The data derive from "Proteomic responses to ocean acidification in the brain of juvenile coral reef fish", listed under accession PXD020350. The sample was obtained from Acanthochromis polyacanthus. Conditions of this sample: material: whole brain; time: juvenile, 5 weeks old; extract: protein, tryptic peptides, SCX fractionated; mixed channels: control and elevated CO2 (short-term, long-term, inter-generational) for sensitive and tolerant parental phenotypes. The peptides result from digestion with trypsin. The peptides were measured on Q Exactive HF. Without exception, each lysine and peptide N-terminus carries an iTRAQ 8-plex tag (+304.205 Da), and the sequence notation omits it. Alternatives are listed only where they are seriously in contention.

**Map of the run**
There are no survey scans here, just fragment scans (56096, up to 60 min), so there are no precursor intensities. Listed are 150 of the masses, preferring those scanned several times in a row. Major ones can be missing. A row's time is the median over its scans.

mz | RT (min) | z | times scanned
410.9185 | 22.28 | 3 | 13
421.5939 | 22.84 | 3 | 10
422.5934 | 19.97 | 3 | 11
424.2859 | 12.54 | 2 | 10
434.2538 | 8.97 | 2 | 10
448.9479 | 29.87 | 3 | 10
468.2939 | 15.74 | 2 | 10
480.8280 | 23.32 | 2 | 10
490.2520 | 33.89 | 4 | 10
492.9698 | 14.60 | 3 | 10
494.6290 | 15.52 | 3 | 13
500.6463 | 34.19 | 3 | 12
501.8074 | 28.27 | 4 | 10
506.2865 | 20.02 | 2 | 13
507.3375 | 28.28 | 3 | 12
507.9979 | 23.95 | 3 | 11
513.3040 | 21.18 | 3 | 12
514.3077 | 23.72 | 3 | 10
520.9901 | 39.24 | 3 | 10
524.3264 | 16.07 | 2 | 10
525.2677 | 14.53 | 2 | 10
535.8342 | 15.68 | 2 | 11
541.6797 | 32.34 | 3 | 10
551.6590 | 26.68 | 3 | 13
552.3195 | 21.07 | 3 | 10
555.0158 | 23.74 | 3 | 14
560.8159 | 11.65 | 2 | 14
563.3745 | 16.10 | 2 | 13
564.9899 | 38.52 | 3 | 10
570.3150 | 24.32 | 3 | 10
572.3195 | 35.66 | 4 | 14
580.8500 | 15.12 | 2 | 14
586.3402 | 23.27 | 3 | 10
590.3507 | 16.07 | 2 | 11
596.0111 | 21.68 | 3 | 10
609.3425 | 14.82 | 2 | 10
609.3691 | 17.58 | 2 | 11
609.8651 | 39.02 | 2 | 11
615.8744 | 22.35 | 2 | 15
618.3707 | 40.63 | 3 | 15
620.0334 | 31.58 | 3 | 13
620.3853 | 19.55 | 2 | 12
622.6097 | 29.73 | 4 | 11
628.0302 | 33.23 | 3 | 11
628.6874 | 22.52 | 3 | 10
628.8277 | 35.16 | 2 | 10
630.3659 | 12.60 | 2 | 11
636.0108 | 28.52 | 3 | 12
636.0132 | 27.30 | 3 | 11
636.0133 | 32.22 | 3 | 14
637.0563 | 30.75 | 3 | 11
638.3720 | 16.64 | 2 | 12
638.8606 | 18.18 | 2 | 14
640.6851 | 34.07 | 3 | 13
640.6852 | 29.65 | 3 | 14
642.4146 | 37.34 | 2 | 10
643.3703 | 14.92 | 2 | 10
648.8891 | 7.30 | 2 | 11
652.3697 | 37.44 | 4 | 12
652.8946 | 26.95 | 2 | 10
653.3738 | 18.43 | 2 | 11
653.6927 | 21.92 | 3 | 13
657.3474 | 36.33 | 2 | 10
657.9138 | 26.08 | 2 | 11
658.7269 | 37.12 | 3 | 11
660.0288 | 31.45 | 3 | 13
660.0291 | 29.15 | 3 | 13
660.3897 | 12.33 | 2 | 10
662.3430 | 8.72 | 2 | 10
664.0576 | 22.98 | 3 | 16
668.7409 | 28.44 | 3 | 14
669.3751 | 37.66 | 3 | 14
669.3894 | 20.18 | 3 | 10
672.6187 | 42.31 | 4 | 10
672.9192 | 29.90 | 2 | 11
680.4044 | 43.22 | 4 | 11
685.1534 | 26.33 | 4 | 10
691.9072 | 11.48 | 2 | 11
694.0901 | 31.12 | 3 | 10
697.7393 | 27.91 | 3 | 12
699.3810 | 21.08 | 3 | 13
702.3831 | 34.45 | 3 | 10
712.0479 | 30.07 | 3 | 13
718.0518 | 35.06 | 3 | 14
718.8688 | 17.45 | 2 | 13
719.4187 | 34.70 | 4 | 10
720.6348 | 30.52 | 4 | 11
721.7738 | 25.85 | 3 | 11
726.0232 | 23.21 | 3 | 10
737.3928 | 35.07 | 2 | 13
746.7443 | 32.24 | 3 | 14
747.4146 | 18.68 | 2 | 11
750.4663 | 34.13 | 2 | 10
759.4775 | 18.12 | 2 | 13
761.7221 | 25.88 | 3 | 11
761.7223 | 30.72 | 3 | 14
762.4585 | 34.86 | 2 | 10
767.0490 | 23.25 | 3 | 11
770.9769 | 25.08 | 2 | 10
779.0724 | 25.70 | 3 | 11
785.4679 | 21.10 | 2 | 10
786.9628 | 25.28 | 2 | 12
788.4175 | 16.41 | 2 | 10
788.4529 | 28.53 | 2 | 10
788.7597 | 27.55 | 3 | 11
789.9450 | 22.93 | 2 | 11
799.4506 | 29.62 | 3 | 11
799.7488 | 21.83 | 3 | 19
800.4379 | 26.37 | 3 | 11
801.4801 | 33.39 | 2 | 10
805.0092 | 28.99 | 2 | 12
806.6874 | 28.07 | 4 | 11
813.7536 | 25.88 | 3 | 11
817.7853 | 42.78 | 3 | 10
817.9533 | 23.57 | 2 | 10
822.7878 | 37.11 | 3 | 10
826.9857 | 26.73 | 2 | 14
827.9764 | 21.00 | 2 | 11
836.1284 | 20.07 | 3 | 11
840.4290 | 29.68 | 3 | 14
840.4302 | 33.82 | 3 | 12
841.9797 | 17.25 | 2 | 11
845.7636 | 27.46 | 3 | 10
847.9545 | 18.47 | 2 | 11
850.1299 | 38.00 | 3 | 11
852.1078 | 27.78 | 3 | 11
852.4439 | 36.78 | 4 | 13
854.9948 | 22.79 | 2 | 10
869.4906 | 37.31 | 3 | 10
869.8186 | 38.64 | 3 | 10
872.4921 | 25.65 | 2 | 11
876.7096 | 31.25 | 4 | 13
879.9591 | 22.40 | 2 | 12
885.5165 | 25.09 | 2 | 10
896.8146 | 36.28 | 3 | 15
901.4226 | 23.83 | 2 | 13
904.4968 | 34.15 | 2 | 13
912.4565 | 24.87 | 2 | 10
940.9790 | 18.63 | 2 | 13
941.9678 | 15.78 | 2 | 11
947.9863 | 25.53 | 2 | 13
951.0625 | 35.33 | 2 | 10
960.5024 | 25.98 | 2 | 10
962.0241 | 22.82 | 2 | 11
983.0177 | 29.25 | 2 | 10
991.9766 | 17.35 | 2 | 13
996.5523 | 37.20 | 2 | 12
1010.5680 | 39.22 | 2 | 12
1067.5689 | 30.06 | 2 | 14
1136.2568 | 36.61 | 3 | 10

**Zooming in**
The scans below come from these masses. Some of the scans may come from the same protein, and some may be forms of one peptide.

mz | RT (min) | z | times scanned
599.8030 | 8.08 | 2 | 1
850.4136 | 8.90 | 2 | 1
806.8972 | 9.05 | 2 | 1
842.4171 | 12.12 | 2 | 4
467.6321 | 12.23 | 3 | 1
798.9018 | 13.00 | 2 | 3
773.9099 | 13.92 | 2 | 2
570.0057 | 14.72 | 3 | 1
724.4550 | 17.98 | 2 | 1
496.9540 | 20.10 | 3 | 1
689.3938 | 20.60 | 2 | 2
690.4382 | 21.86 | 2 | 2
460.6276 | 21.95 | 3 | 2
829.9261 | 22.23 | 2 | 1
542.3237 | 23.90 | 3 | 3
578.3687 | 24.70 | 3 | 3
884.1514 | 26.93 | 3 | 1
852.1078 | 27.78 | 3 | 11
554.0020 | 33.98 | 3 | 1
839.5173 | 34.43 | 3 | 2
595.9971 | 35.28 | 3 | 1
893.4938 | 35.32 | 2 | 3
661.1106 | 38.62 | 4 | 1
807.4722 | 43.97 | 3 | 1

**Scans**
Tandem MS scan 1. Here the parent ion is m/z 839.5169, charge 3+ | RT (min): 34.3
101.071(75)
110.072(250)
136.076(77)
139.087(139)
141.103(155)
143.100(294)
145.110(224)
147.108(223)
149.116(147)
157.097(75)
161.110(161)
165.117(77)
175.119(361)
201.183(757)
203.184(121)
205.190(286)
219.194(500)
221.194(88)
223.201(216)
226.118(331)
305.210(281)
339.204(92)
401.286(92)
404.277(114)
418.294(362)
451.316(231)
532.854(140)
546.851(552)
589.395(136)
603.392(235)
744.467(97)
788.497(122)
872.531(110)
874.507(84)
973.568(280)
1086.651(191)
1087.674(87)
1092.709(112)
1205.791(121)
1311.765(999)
Peak annotations:
| m/z | ion |
|---|---|
| 1311.765 | y11 |
| 546.851 | b4(2+) |
| 418.294 | b1 |
| 175.119 | y1 |
| 305.210 | tag ion |
| 973.568 | y8 |
| 603.392 | b5(2+) |
| 1086.651 | y9 |
| 788.497 | internal KNQI |
| 1205.791 | b5 |
| 1092.709 | b4 |
| 872.531 | y7 |
| 744.467 | y6 |
| 339.204 | internal QIP |
| 401.286 | y3 |
| 101.071 | imm(Q) |
Possible peptides:
* LKNQIPQITQTLEILR [99%]

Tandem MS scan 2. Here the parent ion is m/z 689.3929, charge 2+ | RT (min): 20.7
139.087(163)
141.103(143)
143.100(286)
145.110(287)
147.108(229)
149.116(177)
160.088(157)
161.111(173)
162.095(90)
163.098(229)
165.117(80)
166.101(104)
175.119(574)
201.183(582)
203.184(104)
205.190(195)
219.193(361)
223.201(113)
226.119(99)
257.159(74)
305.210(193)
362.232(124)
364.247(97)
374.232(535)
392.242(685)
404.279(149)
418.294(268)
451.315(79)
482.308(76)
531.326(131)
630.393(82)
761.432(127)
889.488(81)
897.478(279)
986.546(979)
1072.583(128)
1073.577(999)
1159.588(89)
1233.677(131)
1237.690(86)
Peak annotations:
| m/z | ion |
|---|---|
| 986.546 | y9 |
| 392.242 | b1 |
| 175.119 | y1 |
| 305.210 | tag ion |
| 531.326 | y5 |
| 761.432 | y7 |
| 364.247 | a1 |
| 630.393 | y6 |
| 889.488 | y8 |
| 257.159 | y2-NH3 |
Possible peptides:
* SPQMVSAVVR [99%]

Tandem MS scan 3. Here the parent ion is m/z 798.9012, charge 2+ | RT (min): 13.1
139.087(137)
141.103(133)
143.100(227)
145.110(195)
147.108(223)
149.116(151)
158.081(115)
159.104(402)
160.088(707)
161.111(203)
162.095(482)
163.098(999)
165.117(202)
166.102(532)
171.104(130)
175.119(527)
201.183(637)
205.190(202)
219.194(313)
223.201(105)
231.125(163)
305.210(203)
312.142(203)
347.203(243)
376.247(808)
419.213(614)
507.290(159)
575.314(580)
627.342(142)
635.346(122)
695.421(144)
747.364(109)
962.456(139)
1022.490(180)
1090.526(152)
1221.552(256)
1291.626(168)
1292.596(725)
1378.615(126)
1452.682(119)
Peak annotations:
| m/z | ion |
|---|---|
| 376.247 | b1 |
| 575.314 | y5 |
| 175.119 | y1 |
| 1221.552 | y11 |
| 347.203 | y3 |
| 1022.490 | b7 |
| 507.290 | b2 |
| 962.456 | y9 |
| 635.346 | b3 |
| 747.364 | y7 |
Possible peptides:
* AMQNTGDVETAR [99%]

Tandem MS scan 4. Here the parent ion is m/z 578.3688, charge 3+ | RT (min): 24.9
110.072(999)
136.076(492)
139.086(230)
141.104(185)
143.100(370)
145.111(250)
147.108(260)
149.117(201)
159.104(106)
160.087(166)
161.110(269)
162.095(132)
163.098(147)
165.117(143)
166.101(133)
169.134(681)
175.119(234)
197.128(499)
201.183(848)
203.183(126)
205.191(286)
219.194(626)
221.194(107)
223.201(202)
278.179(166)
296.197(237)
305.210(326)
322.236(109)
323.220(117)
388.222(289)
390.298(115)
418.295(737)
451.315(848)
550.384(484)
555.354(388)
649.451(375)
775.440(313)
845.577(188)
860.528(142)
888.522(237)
Peak annotations:
| m/z | ion |
|---|---|
| 110.072 | imm(H) |
| 451.315 | y1 |
| 418.295 | b1 |
| 169.134 | internal PV-CO |
| 197.128 | internal PV |
| 136.076 | imm(Y) |
| 550.384 | y2 |
| 555.354 | b2 |
| 649.451 | y3 |
| 305.210 | tag ion |
| 775.440 | b4 |
| 388.222 | b4(2+) |
| 296.197 | internal PVV |
| 888.522 | b5 |
| 845.577 | y5 |
| 278.179 | b2(2+) |
| 860.528 | a5 |
| 390.298 | a1 |
Possible peptides:
* LHYGLPVVVK [99%]

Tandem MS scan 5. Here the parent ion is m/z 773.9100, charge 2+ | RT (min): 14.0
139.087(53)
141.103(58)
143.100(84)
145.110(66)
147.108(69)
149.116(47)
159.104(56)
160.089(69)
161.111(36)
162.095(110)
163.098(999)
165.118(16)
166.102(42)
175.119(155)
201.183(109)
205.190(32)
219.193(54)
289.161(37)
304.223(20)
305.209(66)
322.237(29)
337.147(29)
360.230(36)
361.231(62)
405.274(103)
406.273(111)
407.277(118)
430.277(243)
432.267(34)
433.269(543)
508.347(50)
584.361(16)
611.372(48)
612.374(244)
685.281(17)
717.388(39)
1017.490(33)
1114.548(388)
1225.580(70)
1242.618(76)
Peak annotations:
| m/z | ion |
|---|---|
| 433.269 | b1 |
| 1114.548 | y11 |
| 430.277 | y4 |
| 175.119 | y1 |
| 405.274 | a1 |
| 717.388 | y7 |
| 1017.490 | y10 |
Possible peptides:
* QPGNETADAALR [90%]

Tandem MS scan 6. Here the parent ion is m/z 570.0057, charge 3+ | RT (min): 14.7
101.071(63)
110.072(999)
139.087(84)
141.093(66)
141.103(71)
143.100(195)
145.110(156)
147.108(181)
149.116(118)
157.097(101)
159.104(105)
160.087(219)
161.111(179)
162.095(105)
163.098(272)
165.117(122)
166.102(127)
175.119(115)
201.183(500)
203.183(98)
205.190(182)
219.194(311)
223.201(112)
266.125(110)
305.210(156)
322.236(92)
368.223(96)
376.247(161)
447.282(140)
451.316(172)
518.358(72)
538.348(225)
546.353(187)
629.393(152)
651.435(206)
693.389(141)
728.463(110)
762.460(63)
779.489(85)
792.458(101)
Peak annotations:
| m/z | ion |
|---|---|
| 110.072 | imm(H) |
| 538.348 | y2 |
| 651.435 | y3 |
| 546.353 | b3 |
| 451.316 | y1 |
| 376.247 | b1 |
| 305.210 | tag ion |
| 629.393 | b4-CH4SO |
| 693.389 | b4 |
| 447.282 | b2 |
| 728.463 | b5-CH4SO |
| 792.458 | b5 |
| 779.489 | y4 |
| 518.358 | a3 |
| 101.071 | imm(Q) |
| 762.460 | y4-NH3 |
Possible peptides:
* AAVM[+15.9949]VHQLSK [99%]

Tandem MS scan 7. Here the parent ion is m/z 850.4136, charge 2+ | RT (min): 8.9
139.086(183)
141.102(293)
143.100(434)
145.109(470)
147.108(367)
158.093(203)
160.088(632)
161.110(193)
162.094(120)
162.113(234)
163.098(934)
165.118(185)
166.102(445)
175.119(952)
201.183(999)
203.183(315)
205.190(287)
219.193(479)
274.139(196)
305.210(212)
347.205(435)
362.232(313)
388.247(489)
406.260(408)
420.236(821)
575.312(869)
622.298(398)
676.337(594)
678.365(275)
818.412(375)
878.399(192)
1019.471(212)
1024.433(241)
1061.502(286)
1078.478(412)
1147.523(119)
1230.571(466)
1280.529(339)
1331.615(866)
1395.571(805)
Peak annotations:
| m/z | ion |
|---|---|
| 175.119 | y1 |
| 575.312 | y5 |
| 1230.571 | y11-CH4SO |
| 347.205 | y3 |
| 406.260 | b1 |
| 818.412 | p-CH4SO(2+) |
| 305.210 | tag ion |
| 1019.471 | y9 |
| 158.093 | y1-NH3 |
| 1147.523 | y10 |
Possible peptides:
* TM[+15.9949]QNTNDVETAR [99%]
Looks chimeric with: DSDAESDAGGATSGR [z=2] - b3 622.298, y8 676.337, y10 878.399, b7 1024.433, y12 1078.478, y14 1280.529

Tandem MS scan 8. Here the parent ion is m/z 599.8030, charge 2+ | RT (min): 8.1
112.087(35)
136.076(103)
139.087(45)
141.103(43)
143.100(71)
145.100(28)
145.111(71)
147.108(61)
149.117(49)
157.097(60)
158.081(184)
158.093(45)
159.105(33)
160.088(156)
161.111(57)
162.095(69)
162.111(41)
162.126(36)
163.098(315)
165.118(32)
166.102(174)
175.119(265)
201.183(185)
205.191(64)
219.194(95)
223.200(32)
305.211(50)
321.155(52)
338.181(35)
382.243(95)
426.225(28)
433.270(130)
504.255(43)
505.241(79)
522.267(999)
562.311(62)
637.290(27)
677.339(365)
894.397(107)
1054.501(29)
Peak annotations:
| m/z | ion |
|---|---|
| 522.267 | y4 |
| 677.339 | b3 |
| 175.119 | y1 |
| 433.270 | b1 |
| 136.076 | imm(Y) |
| 505.241 | y4-NH3 |
| 562.311 | b2 |
| 321.155 | y2-NH3 |
| 305.211 | tag ion |
| 158.093 | y1-NH3 |
| 504.255 | y4-H2O |
| 112.087 | imm(R-NH3) |
| 338.181 | y2 |
| 637.290 | y5 |
Possible peptides:
* QEDPSYR [99%]

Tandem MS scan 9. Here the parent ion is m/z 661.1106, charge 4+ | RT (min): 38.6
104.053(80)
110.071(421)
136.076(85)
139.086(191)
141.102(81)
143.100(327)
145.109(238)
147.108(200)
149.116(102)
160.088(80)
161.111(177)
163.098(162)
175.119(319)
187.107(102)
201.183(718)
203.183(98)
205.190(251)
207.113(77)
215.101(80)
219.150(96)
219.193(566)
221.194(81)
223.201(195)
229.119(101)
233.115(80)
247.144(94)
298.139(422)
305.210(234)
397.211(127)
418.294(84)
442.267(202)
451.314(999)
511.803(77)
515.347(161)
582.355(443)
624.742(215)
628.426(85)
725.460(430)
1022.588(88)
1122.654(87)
Peak annotations:
| m/z | ion |
|---|---|
| 451.314 | y1 |
| 582.355 | y2 |
| 725.460 | b4 |
| 298.139 | internal PEA |
| 110.071 | imm(H) |
| 305.210 | tag ion |
| 442.267 | b1 |
| 1022.588 | b7 |
| 104.053 | imm(M) |
| 511.803 | b7(2+) |
Possible peptides:
* HLGIPEAVFVEDVDSFMK [90%]

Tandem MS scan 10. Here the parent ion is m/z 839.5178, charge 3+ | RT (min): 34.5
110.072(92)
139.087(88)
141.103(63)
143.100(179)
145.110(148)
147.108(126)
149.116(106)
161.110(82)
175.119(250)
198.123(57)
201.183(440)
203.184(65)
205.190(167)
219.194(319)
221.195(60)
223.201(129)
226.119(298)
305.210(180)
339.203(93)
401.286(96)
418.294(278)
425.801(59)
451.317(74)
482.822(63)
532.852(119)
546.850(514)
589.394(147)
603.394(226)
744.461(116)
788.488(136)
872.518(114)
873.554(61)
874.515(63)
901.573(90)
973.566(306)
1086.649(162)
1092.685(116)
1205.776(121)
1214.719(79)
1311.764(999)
The same precursor as scan 1 and at about the same time. The peaks in common include that scan's b5(2+), y1, y3, y6, y7, y8, y9 and y11.
Peak annotations:
| m/z | ion |
|---|---|
| 1311.764 | y11 |
| 546.850 | b4(2+) |
| 973.566 | y8 |
| 226.119 | internal PQ |
| 418.294 | b1 |
| 175.119 | y1 |
| 603.394 | b5(2+) |
| 305.210 | tag ion |
| 1086.649 | y9 |
| 788.488 | internal KNQI |
| 1205.776 | b5 |
| 744.461 | y6 |
| 1092.685 | b4 |
| 872.518 | y7 |
| 401.286 | y3 |
| 339.203 | internal QIP |
| 1214.719 | y10 |
| 482.822 | b3(2+) |
| 425.801 | b2(2+) |
| 198.123 | internal PQ-CO |
Possible peptides:
* LKNQIPQITQTLEILR [99%]

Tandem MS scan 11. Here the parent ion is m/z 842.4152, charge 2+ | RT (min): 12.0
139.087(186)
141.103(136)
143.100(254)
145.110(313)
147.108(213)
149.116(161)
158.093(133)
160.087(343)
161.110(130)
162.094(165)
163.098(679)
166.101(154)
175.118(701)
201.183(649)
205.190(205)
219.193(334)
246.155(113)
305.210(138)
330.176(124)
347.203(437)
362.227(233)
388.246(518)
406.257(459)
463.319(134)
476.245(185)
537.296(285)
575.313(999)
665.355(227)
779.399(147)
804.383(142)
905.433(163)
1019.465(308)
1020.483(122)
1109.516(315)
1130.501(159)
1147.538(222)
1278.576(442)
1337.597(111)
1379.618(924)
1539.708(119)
Against scan 7, the neutral mass is about 16.00 Da lighter. Shared peaks include that scan's b1, y1, y3, y5, y9 and y10.
Peak annotations:
| m/z | ion |
|---|---|
| 575.313 | y5 |
| 175.118 | y1 |
| 406.257 | b1 |
| 1278.576 | y11 |
| 347.203 | y3 |
| 1109.516 | b7 |
| 1019.465 | y9 |
| 537.296 | b2 |
| 665.355 | b3 |
| 1147.538 | y10 |
| 476.245 | y4 |
| 905.433 | y8 |
| 1130.501 | y10-NH3 |
| 779.399 | b4 |
| 804.383 | y7 |
| 305.210 | tag ion |
| 158.093 | y1-NH3 |
| 330.176 | y3-NH3 |
| 246.155 | y2 |
Possible peptides:
* TMQNTNDVETAR [99%]

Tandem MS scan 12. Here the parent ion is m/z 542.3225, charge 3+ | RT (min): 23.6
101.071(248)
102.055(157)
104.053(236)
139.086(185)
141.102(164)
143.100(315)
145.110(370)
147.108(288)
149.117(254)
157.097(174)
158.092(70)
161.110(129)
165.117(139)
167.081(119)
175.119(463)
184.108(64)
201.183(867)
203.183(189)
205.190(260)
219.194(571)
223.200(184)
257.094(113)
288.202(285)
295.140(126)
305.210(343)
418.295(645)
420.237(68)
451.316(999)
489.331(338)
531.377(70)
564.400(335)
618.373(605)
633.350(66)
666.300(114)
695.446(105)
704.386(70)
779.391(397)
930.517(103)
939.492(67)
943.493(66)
Peak annotations:
| m/z | ion |
|---|---|
| 451.316 | y1 |
| 418.295 | b1 |
| 618.373 | b3 |
| 305.210 | tag ion |
| 489.331 | b2 |
| 564.400 | y2 |
| 101.071 | imm(Q) |
| 104.053 | imm(M) |
| 102.055 | imm(E) |
| 695.446 | y3 |
| 930.517 | b6 |
Possible peptides:
* LAEPSQMLK [99%]

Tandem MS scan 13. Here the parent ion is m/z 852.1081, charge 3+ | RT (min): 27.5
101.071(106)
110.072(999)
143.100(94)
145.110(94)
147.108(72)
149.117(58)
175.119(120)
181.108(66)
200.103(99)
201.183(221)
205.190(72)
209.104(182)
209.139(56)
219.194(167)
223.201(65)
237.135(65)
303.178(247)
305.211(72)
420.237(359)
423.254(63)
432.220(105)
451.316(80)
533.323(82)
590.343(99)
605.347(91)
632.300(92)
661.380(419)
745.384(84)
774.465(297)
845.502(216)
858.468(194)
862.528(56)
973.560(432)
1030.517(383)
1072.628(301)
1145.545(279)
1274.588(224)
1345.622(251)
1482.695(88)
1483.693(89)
Peak annotations: nothing assigned
Possible peptides: not identified

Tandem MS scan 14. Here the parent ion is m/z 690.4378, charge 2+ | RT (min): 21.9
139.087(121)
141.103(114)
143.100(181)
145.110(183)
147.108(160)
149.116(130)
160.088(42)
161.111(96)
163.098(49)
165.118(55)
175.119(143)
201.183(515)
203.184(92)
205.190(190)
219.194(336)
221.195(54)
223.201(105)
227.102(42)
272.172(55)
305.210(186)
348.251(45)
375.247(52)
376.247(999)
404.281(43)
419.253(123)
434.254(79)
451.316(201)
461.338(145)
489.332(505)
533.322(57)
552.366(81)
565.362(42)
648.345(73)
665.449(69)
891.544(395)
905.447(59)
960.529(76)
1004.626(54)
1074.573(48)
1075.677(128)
Peak annotations:
| m/z | ion |
|---|---|
| 376.247 | b1 |
| 489.332 | b2 |
| 891.544 | y5 |
| 451.316 | y1 |
| 305.210 | tag ion |
| 461.338 | a2 |
| 552.366 | y2 |
| 665.449 | y3 |
| 1004.626 | y6 |
| 348.251 | a1 |
| 227.102 | internal PE |
Possible peptides:
* AIPELTK [99%]

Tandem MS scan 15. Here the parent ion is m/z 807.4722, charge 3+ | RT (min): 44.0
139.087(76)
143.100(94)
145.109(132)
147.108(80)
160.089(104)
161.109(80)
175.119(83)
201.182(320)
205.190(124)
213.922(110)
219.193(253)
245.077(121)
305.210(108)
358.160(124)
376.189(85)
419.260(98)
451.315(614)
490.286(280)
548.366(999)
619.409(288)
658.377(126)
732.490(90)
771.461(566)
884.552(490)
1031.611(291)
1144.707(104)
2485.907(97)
Peak annotations: nothing assigned
Possible peptides: unassigned
Seems to contain ions of: NAPAIIFIDELDAIAPK [z=3] - y1 451.315, y3 619.409, y4 732.490, b5 771.461, b6 884.552, b8 1144.707

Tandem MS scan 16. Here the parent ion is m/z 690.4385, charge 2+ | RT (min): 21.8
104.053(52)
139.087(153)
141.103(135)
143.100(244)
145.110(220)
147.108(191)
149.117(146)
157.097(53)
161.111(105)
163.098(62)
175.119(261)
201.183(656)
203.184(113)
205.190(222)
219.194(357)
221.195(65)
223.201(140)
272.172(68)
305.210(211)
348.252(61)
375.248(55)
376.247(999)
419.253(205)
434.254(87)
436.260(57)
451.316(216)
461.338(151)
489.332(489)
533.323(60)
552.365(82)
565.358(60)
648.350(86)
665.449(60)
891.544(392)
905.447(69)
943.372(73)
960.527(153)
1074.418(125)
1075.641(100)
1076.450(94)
The same precursor as scan 14 and at about the same time. Shared peaks include that scan's b1, b2, y1, y2, y3 and y5.
Peak annotations:
| m/z | ion |
|---|---|
| 376.247 | b1 |
| 489.332 | b2 |
| 891.544 | y5 |
| 451.316 | y1 |
| 305.210 | tag ion |
| 461.338 | a2 |
| 552.365 | y2 |
| 348.252 | a1 |
| 665.449 | y3 |
Possible peptides:
* AIPELTK [99%]

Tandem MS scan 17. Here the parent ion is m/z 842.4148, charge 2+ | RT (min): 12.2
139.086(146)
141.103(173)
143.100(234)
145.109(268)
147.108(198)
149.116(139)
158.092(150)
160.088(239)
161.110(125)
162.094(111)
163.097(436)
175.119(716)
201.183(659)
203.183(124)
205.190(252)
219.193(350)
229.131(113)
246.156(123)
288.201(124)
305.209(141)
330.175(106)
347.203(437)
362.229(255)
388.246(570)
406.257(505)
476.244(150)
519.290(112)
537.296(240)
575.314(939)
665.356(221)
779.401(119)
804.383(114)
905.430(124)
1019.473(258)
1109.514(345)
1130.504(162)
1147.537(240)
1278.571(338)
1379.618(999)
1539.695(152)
The same precursor as scan 11 and at about the same time. Shared peaks include scan 11's y3, y4, y5, y7, y8, y9, y10 and y11.
Peak annotations:
| m/z | ion |
|---|---|
| 575.314 | y5 |
| 175.119 | y1 |
| 406.257 | b1 |
| 347.203 | y3 |
| 1109.514 | b7 |
| 1278.571 | y11 |
| 1019.473 | y9 |
| 537.296 | b2 |
| 1147.537 | y10 |
| 665.356 | b3 |
| 1130.504 | y10-NH3 |
| 476.244 | y4 |
| 158.092 | y1-NH3 |
| 905.430 | y8 |
| 246.156 | y2 |
| 779.401 | b4 |
| 804.383 | y7 |
| 229.131 | y2-NH3 |
| 519.290 | b2-H2O |
| 330.175 | y3-NH3 |
Possible peptides:
* TMQNTNDVETAR [99%]

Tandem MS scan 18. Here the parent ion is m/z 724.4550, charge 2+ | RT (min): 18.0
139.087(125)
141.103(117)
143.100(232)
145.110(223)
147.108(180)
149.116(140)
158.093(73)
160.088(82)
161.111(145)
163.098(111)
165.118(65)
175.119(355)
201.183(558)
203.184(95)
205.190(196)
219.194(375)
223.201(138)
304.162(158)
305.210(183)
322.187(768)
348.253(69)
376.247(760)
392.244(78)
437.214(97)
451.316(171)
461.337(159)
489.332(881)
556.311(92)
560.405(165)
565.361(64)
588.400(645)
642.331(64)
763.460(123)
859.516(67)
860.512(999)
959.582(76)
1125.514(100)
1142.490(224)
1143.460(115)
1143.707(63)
Peak annotations:
| m/z | ion |
|---|---|
| 860.512 | y5 |
| 489.332 | b2 |
| 376.247 | b1 |
| 588.400 | b3 |
| 305.210 | tag ion |
| 451.316 | y1 |
| 560.405 | a3 |
| 461.337 | a2 |
| 763.460 | y4 |
| 959.582 | y6 |
| 348.253 | a1 |
| 565.361 | y2 |
Possible peptides:
* ALVPPTNK [99%]

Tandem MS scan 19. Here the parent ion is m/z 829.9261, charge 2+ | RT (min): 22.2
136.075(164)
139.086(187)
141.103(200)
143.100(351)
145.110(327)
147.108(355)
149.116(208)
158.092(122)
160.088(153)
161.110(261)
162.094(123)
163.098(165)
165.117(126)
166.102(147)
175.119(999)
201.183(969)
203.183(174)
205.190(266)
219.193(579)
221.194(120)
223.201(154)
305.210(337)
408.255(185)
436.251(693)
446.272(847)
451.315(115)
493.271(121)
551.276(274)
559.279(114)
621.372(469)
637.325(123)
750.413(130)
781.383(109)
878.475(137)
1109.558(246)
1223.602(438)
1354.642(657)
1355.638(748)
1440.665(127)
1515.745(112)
Peak annotations:
| m/z | ion |
|---|---|
| 175.119 | y1 |
| 446.272 | y4 |
| 1355.638 | b11-NH3 iso1 |
| 436.251 | b1 |
| 1354.642 | b11-NH3 |
| 1223.602 | y12 |
| 305.210 | tag ion |
| 408.255 | a1 |
| 136.075 | imm(Y) |
| 878.475 | b6 |
| 750.413 | b5 |
| 637.325 | b4 |
| 158.092 | y1-NH3 |
| 493.271 | b2 |
| 781.383 | y7 |
Possible peptides:
* MGSGIQYGDASLR [99%]

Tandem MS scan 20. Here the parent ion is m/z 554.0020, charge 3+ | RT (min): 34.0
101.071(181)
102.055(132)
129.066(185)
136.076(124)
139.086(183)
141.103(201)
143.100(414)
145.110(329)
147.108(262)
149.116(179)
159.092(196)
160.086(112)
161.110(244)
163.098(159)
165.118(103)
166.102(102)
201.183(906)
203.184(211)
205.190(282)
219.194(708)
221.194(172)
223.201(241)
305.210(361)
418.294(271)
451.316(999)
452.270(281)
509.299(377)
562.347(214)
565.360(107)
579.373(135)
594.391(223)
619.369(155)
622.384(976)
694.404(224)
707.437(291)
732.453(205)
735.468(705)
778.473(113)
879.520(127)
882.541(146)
Peak annotations:
| m/z | ion |
|---|---|
| 451.316 | y1 |
| 622.384 | b3 |
| 735.468 | b4 |
| 509.299 | b2 |
| 305.210 | tag ion |
| 707.437 | y4 |
| 594.391 | a3 |
| 562.347 | y2-NH3 |
| 101.071 | imm(Q) |
| 882.541 | b5 |
| 579.373 | y2 |
| 778.473 | y5 |
Possible peptides:
* FGLIFAGAQK [90%]

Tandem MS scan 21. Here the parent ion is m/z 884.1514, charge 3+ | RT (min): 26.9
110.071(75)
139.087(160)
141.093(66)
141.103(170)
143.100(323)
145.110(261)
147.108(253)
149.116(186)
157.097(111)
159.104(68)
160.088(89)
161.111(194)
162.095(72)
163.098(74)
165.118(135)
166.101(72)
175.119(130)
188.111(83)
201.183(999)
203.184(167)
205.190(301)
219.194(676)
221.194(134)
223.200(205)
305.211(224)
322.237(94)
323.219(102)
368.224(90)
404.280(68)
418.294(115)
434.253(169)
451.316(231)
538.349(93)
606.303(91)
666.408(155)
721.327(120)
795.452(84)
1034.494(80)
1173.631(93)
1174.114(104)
Peak annotations:
| m/z | ion |
|---|---|
| 451.316 | y1 |
| 305.211 | tag ion |
| 434.253 | b1 |
| 666.408 | y4 |
| 721.327 | b4 |
| 538.349 | y2 |
| 606.303 | b3 |
| 795.452 | y5 |
| 1034.494 | b7 |
Possible peptides:
* EGDDALEKEFLEGASK [90%]

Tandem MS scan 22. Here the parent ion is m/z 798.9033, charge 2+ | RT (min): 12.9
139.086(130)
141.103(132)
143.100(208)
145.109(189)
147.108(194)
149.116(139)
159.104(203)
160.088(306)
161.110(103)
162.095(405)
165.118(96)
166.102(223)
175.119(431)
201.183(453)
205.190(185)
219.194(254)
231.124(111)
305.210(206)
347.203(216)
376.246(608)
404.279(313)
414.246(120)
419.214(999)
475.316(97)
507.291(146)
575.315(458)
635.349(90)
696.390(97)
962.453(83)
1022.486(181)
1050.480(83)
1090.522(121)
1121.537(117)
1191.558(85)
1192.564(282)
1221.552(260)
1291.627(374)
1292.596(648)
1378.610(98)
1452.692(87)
The same precursor as scan 3 and at about the same time. Shared peaks include scan 3's b2, b3, b7, y1, y3, y5, y9 and y11.
Peak annotations:
| m/z | ion |
|---|---|
| 376.246 | b1 |
| 575.315 | y5 |
| 175.119 | y1 |
| 1221.552 | y11 |
| 347.203 | y3 |
| 305.210 | tag ion |
| 1022.486 | b7 |
| 507.291 | b2 |
| 635.349 | b3 |
| 962.453 | y9 |
Possible peptides:
* AMQNTGDVETAR [99%]

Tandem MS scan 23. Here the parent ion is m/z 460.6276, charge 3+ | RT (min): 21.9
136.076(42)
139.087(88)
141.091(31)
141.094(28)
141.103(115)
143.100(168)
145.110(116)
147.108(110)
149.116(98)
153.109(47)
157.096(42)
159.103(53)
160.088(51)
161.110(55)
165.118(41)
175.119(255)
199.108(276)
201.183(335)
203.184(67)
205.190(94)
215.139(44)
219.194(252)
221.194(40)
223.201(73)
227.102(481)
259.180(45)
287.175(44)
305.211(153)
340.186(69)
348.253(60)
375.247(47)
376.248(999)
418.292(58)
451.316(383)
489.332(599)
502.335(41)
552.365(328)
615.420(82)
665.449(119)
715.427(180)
Same neutral mass as scan 14, in a different charge state and at about the same time. The peaks in common include scan 14's b1, b2, y1, y2 and y3.
Peak annotations:
| m/z | ion |
|---|---|
| 376.248 | b1 |
| 489.332 | b2 |
| 227.102 | internal PE |
| 451.316 | y1 |
| 552.365 | y2 |
| 199.108 | internal PE-CO |
| 715.427 | b4 |
| 305.211 | tag ion |
| 665.449 | y3 |
| 340.186 | internal IPE |
| 348.253 | a1 |
| 215.139 | internal LT |
Possible peptides:
* AIPELTK [99%]

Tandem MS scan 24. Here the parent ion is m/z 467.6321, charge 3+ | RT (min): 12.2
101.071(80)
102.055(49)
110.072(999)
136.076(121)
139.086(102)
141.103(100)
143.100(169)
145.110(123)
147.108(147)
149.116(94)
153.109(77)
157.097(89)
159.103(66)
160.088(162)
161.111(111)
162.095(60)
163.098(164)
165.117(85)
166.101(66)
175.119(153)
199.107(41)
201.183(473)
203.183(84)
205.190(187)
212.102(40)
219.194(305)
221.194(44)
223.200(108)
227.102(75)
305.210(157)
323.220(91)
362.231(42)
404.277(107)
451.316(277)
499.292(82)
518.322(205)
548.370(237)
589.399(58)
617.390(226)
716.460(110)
Peak annotations:
| m/z | ion |
|---|---|
| 110.072 | imm(H) |
| 451.316 | y1 |
| 548.370 | y2 |
| 617.390 | b3 |
| 518.322 | b2 |
| 305.210 | tag ion |
| 716.460 | b4 |
| 404.277 | b1 |
| 589.399 | a3 |
Possible peptides:
* VNVVHPK [99%]

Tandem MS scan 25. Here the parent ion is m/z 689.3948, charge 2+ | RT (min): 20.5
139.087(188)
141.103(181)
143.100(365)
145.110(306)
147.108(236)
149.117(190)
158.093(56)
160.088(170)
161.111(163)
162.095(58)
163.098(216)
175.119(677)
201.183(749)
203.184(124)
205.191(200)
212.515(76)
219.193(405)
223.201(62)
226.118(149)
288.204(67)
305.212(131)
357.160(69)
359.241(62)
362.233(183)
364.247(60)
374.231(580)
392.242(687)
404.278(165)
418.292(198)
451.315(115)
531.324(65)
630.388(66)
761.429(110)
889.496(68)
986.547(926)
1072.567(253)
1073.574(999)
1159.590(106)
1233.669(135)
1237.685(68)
The same precursor as scan 2 and at about the same time. Recurring here: that scan's b1, y1, y5, y6, y7, y8 and y9.
Peak annotations:
| m/z | ion |
|---|---|
| 986.547 | y9 |
| 392.242 | b1 |
| 175.119 | y1 |
| 305.212 | tag ion |
| 761.429 | y7 |
| 357.160 | internal PQM |
| 889.496 | y8 |
| 630.388 | y6 |
| 531.324 | y5 |
| 364.247 | a1 |
| 158.093 | y1-NH3 |
Possible peptides:
* SPQMVSAVVR [99%]

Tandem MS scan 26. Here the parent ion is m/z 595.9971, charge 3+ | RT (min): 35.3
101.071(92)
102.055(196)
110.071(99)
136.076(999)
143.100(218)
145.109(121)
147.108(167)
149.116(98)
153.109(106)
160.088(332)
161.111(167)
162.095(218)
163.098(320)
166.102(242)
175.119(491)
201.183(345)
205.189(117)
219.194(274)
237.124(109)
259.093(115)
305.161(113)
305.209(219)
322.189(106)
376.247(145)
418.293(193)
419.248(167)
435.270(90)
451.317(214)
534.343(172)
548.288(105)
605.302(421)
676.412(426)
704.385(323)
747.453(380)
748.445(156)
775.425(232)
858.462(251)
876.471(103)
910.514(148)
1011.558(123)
Peak annotations:
| m/z | ion |
|---|---|
| 136.076 | imm(Y) |
| 175.119 | y1 |
| 676.412 | y6 |
| 747.453 | y7 |
| 704.385 | b4 |
| 858.462 | b6-H2O |
| 775.425 | b5 |
| 305.209 | tag ion |
| 102.055 | imm(E) |
| 534.343 | y4 |
| 419.248 | b1 |
| 910.514 | y8 |
| 1011.558 | y9 |
| 305.161 | y2-NH3 |
| 322.189 | y2 |
| 876.471 | b6 |
| 435.270 | y3 |
Possible peptides:
* NEGVATYAAAVLFR [99%]

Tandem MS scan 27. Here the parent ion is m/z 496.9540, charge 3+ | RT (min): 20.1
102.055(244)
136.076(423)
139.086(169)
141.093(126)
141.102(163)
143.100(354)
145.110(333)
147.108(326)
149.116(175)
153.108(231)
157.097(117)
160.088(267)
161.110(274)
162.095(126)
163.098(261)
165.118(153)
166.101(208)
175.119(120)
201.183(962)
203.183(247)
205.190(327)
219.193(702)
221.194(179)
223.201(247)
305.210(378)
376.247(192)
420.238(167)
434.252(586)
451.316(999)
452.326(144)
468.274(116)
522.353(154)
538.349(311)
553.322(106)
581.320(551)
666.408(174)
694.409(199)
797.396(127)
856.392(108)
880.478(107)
Against scan 21, the neutral mass is about 1161.59 Da lighter. The peaks in common include scan 21's b1, y1, y2 and y4.
Peak annotations:
| m/z | ion |
|---|---|
| 451.316 | y1 |
| 434.252 | b1 |
| 581.320 | b2 |
| 305.210 | tag ion |
| 538.349 | y2 |
| 102.055 | imm(E) |
| 694.409 | b3 |
| 666.408 | y4 |
| 880.478 | b5 |
| 553.322 | a2 |
Possible peptides:
* EFLEGASK [99%]

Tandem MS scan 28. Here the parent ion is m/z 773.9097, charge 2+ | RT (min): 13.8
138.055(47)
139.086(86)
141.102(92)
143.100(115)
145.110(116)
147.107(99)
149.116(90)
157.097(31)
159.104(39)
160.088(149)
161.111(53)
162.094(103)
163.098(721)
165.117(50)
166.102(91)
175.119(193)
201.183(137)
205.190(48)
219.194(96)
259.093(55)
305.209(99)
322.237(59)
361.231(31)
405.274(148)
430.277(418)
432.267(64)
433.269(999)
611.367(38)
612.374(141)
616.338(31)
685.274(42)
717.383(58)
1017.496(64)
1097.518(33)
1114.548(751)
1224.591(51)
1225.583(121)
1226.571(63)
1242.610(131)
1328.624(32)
The same precursor as scan 5 and at about the same time. Shared peaks include that scan's b1, y1, y4, y7, y10 and y11.
Peak annotations:
| m/z | ion |
|---|---|
| 433.269 | b1 |
| 1114.548 | y11 |
| 430.277 | y4 |
| 175.119 | y1 |
| 405.274 | a1 |
| 305.209 | tag ion |
| 1017.496 | y10 |
| 717.383 | y7 |
| 1097.518 | y11-NH3 |
| 616.338 | y6 |
Possible peptides:
* QPGNETADAALR [99%]

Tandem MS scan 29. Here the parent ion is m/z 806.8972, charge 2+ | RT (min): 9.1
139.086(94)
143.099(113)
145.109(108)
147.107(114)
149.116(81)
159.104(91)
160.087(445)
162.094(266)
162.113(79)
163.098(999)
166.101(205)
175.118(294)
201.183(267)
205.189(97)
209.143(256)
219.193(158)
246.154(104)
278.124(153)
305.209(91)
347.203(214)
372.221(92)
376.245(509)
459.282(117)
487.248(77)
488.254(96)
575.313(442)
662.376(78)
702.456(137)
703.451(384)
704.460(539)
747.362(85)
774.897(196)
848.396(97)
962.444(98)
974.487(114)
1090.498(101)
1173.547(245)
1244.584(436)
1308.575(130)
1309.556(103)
Compared with scan 22, the neutral mass is about 15.99 Da heavier. Recurring here: scan 22's b1, y1, y3, y5 and y9.
Peak annotations:
| m/z | ion |
|---|---|
| 376.245 | b1 |
| 575.313 | y5 |
| 175.118 | y1 |
| 1173.547 | y11-CH4SO |
| 347.203 | y3 |
| 774.897 | p-CH4SO(2+) |
| 459.282 | b2-CH4SO |
| 246.154 | y2 |
| 1090.498 | y10 |
| 962.444 | y9 |
| 848.396 | y8 |
| 305.209 | tag ion |
| 747.362 | y7 |
Possible peptides:
* AM[+15.9949]QNTGDVETAR [99%]

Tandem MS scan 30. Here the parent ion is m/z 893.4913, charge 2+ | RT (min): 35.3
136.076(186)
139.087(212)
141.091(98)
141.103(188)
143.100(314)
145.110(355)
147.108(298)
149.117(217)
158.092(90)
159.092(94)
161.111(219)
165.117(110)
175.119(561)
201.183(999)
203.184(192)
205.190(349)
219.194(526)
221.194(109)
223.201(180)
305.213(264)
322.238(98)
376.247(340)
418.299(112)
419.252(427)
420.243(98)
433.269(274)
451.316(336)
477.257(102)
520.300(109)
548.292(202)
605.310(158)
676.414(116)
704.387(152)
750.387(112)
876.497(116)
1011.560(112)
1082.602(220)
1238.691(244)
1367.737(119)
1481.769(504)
The same neutral mass as scan 26, at another charge and at about the same time. Recurring here: scan 26's b1, b4, y1, y6 and y9.
Peak annotations:
| m/z | ion |
|---|---|
| 175.119 | y1 |
| 419.252 | b1 |
| 305.213 | tag ion |
| 1238.691 | y12 |
| 1082.602 | y10 |
| 548.292 | b2 |
| 136.076 | imm(Y) |
| 704.387 | b4 |
| 1367.737 | y13 |
| 676.414 | y6 |
| 1011.560 | y9 |
| 520.300 | a2 |
| 158.092 | y1-NH3 |
Possible peptides:
* NEGVATYAAAVLFR [99%]

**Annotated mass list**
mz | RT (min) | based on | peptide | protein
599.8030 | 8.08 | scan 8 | QEDPSYR | Catenin (cadherin-associated protein), beta 1 (A0A3Q1EX97)
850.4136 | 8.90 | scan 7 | TM[+15.9949]QNTNDVETAR | Catenin (cadherin-associated protein), beta 1 (A0A3Q1EX97)
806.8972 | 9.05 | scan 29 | AM[+15.9949]QNTGDVETAR | a variant or close relative of Catenin (cadherin-associated protein), beta 1 (A0A3Q1EX97)
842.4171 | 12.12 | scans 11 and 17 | TMQNTNDVETAR | Catenin (cadherin-associated protein), beta 1 (A0A3Q1EX97)
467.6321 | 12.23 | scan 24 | VNVVHPK | Phosphoserine aminotransferase (A0A3Q1FVY5)
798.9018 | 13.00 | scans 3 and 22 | AMQNTGDVETAR | a variant or close relative of Catenin (cadherin-associated protein), beta 1 (A0A3Q1EX97)
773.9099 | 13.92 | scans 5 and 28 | QPGNETADAALR | Prefoldin subunit 3 (A0A3Q1GI94)
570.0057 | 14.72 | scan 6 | AAVM[+15.9949]VHQLSK | Catenin (cadherin-associated protein), beta 1 (A0A3Q1EX97)
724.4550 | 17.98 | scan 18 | ALVPPTNK | Prefoldin subunit 3 (A0A3Q1GI94)
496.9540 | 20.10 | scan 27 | EFLEGASK | Phosphoserine aminotransferase (A0A3Q1FVY5)
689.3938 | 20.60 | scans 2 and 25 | SPQMVSAVVR | a variant or close relative of Catenin (cadherin-associated protein), beta 1 (A0A3Q1EX97)
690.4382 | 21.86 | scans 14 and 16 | AIPELTK | Catenin (cadherin-associated protein), beta 1 (A0A3Q1EX97)
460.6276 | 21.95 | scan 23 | AIPELTK | Catenin (cadherin-associated protein), beta 1 (A0A3Q1EX97)
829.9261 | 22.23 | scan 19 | MGSGIQYGDASLR | Ras-related protein Rab-4 (A0A3Q1G807)
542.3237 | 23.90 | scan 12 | LAEPSQMLK | Catenin (cadherin-associated protein), beta 1 (A0A3Q1EX97)
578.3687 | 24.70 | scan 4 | LHYGLPVVVK | Catenin (cadherin-associated protein), beta 1 (A0A3Q1EX97)
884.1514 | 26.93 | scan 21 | EGDDALEKEFLEGASK | Phosphoserine aminotransferase (A0A3Q1FVY5)
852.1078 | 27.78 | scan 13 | unlabelled | -
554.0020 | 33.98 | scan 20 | FGLIFAGAQK | Phosphoserine aminotransferase (A0A3Q1FVY5)
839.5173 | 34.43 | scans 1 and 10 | LKNQIPQITQTLEILR | Prefoldin subunit 3 (A0A3Q1GI94)
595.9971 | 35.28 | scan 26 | NEGVATYAAAVLFR | Catenin (cadherin-associated protein), beta 1 (A0A3Q1EX97)
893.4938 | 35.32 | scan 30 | NEGVATYAAAVLFR | Catenin (cadherin-associated protein), beta 1 (A0A3Q1EX97)
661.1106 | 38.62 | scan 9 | HLGIPEAVFVEDVDSFMK | Prefoldin subunit 3 (A0A3Q1GI94)
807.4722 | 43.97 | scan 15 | unlabelled | -

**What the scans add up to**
- Scans 1, 5, 9, 10, 18 and 28: 4 peptides of Prefoldin subunit 3 (A0A3Q1GI94). These scans cover residues 18-47, 70-85 and 111-118 of its 195 residues.
- Scans 2, 3, 4, 6, 7, 8, 11, 12, 14, 16, 17, 22, 23, 25, 26, 29 and 30: 9 peptides of Catenin (cadherin-associated protein), beta 1 (A0A3Q1EX97) or of its close relatives.
- Scans 20, 21, 24 and 27: 4 peptides of Phosphoserine aminotransferase (A0A3Q1FVY5). These scans cover residues 120-126, 190-199 and 310-325 of its 368 residues.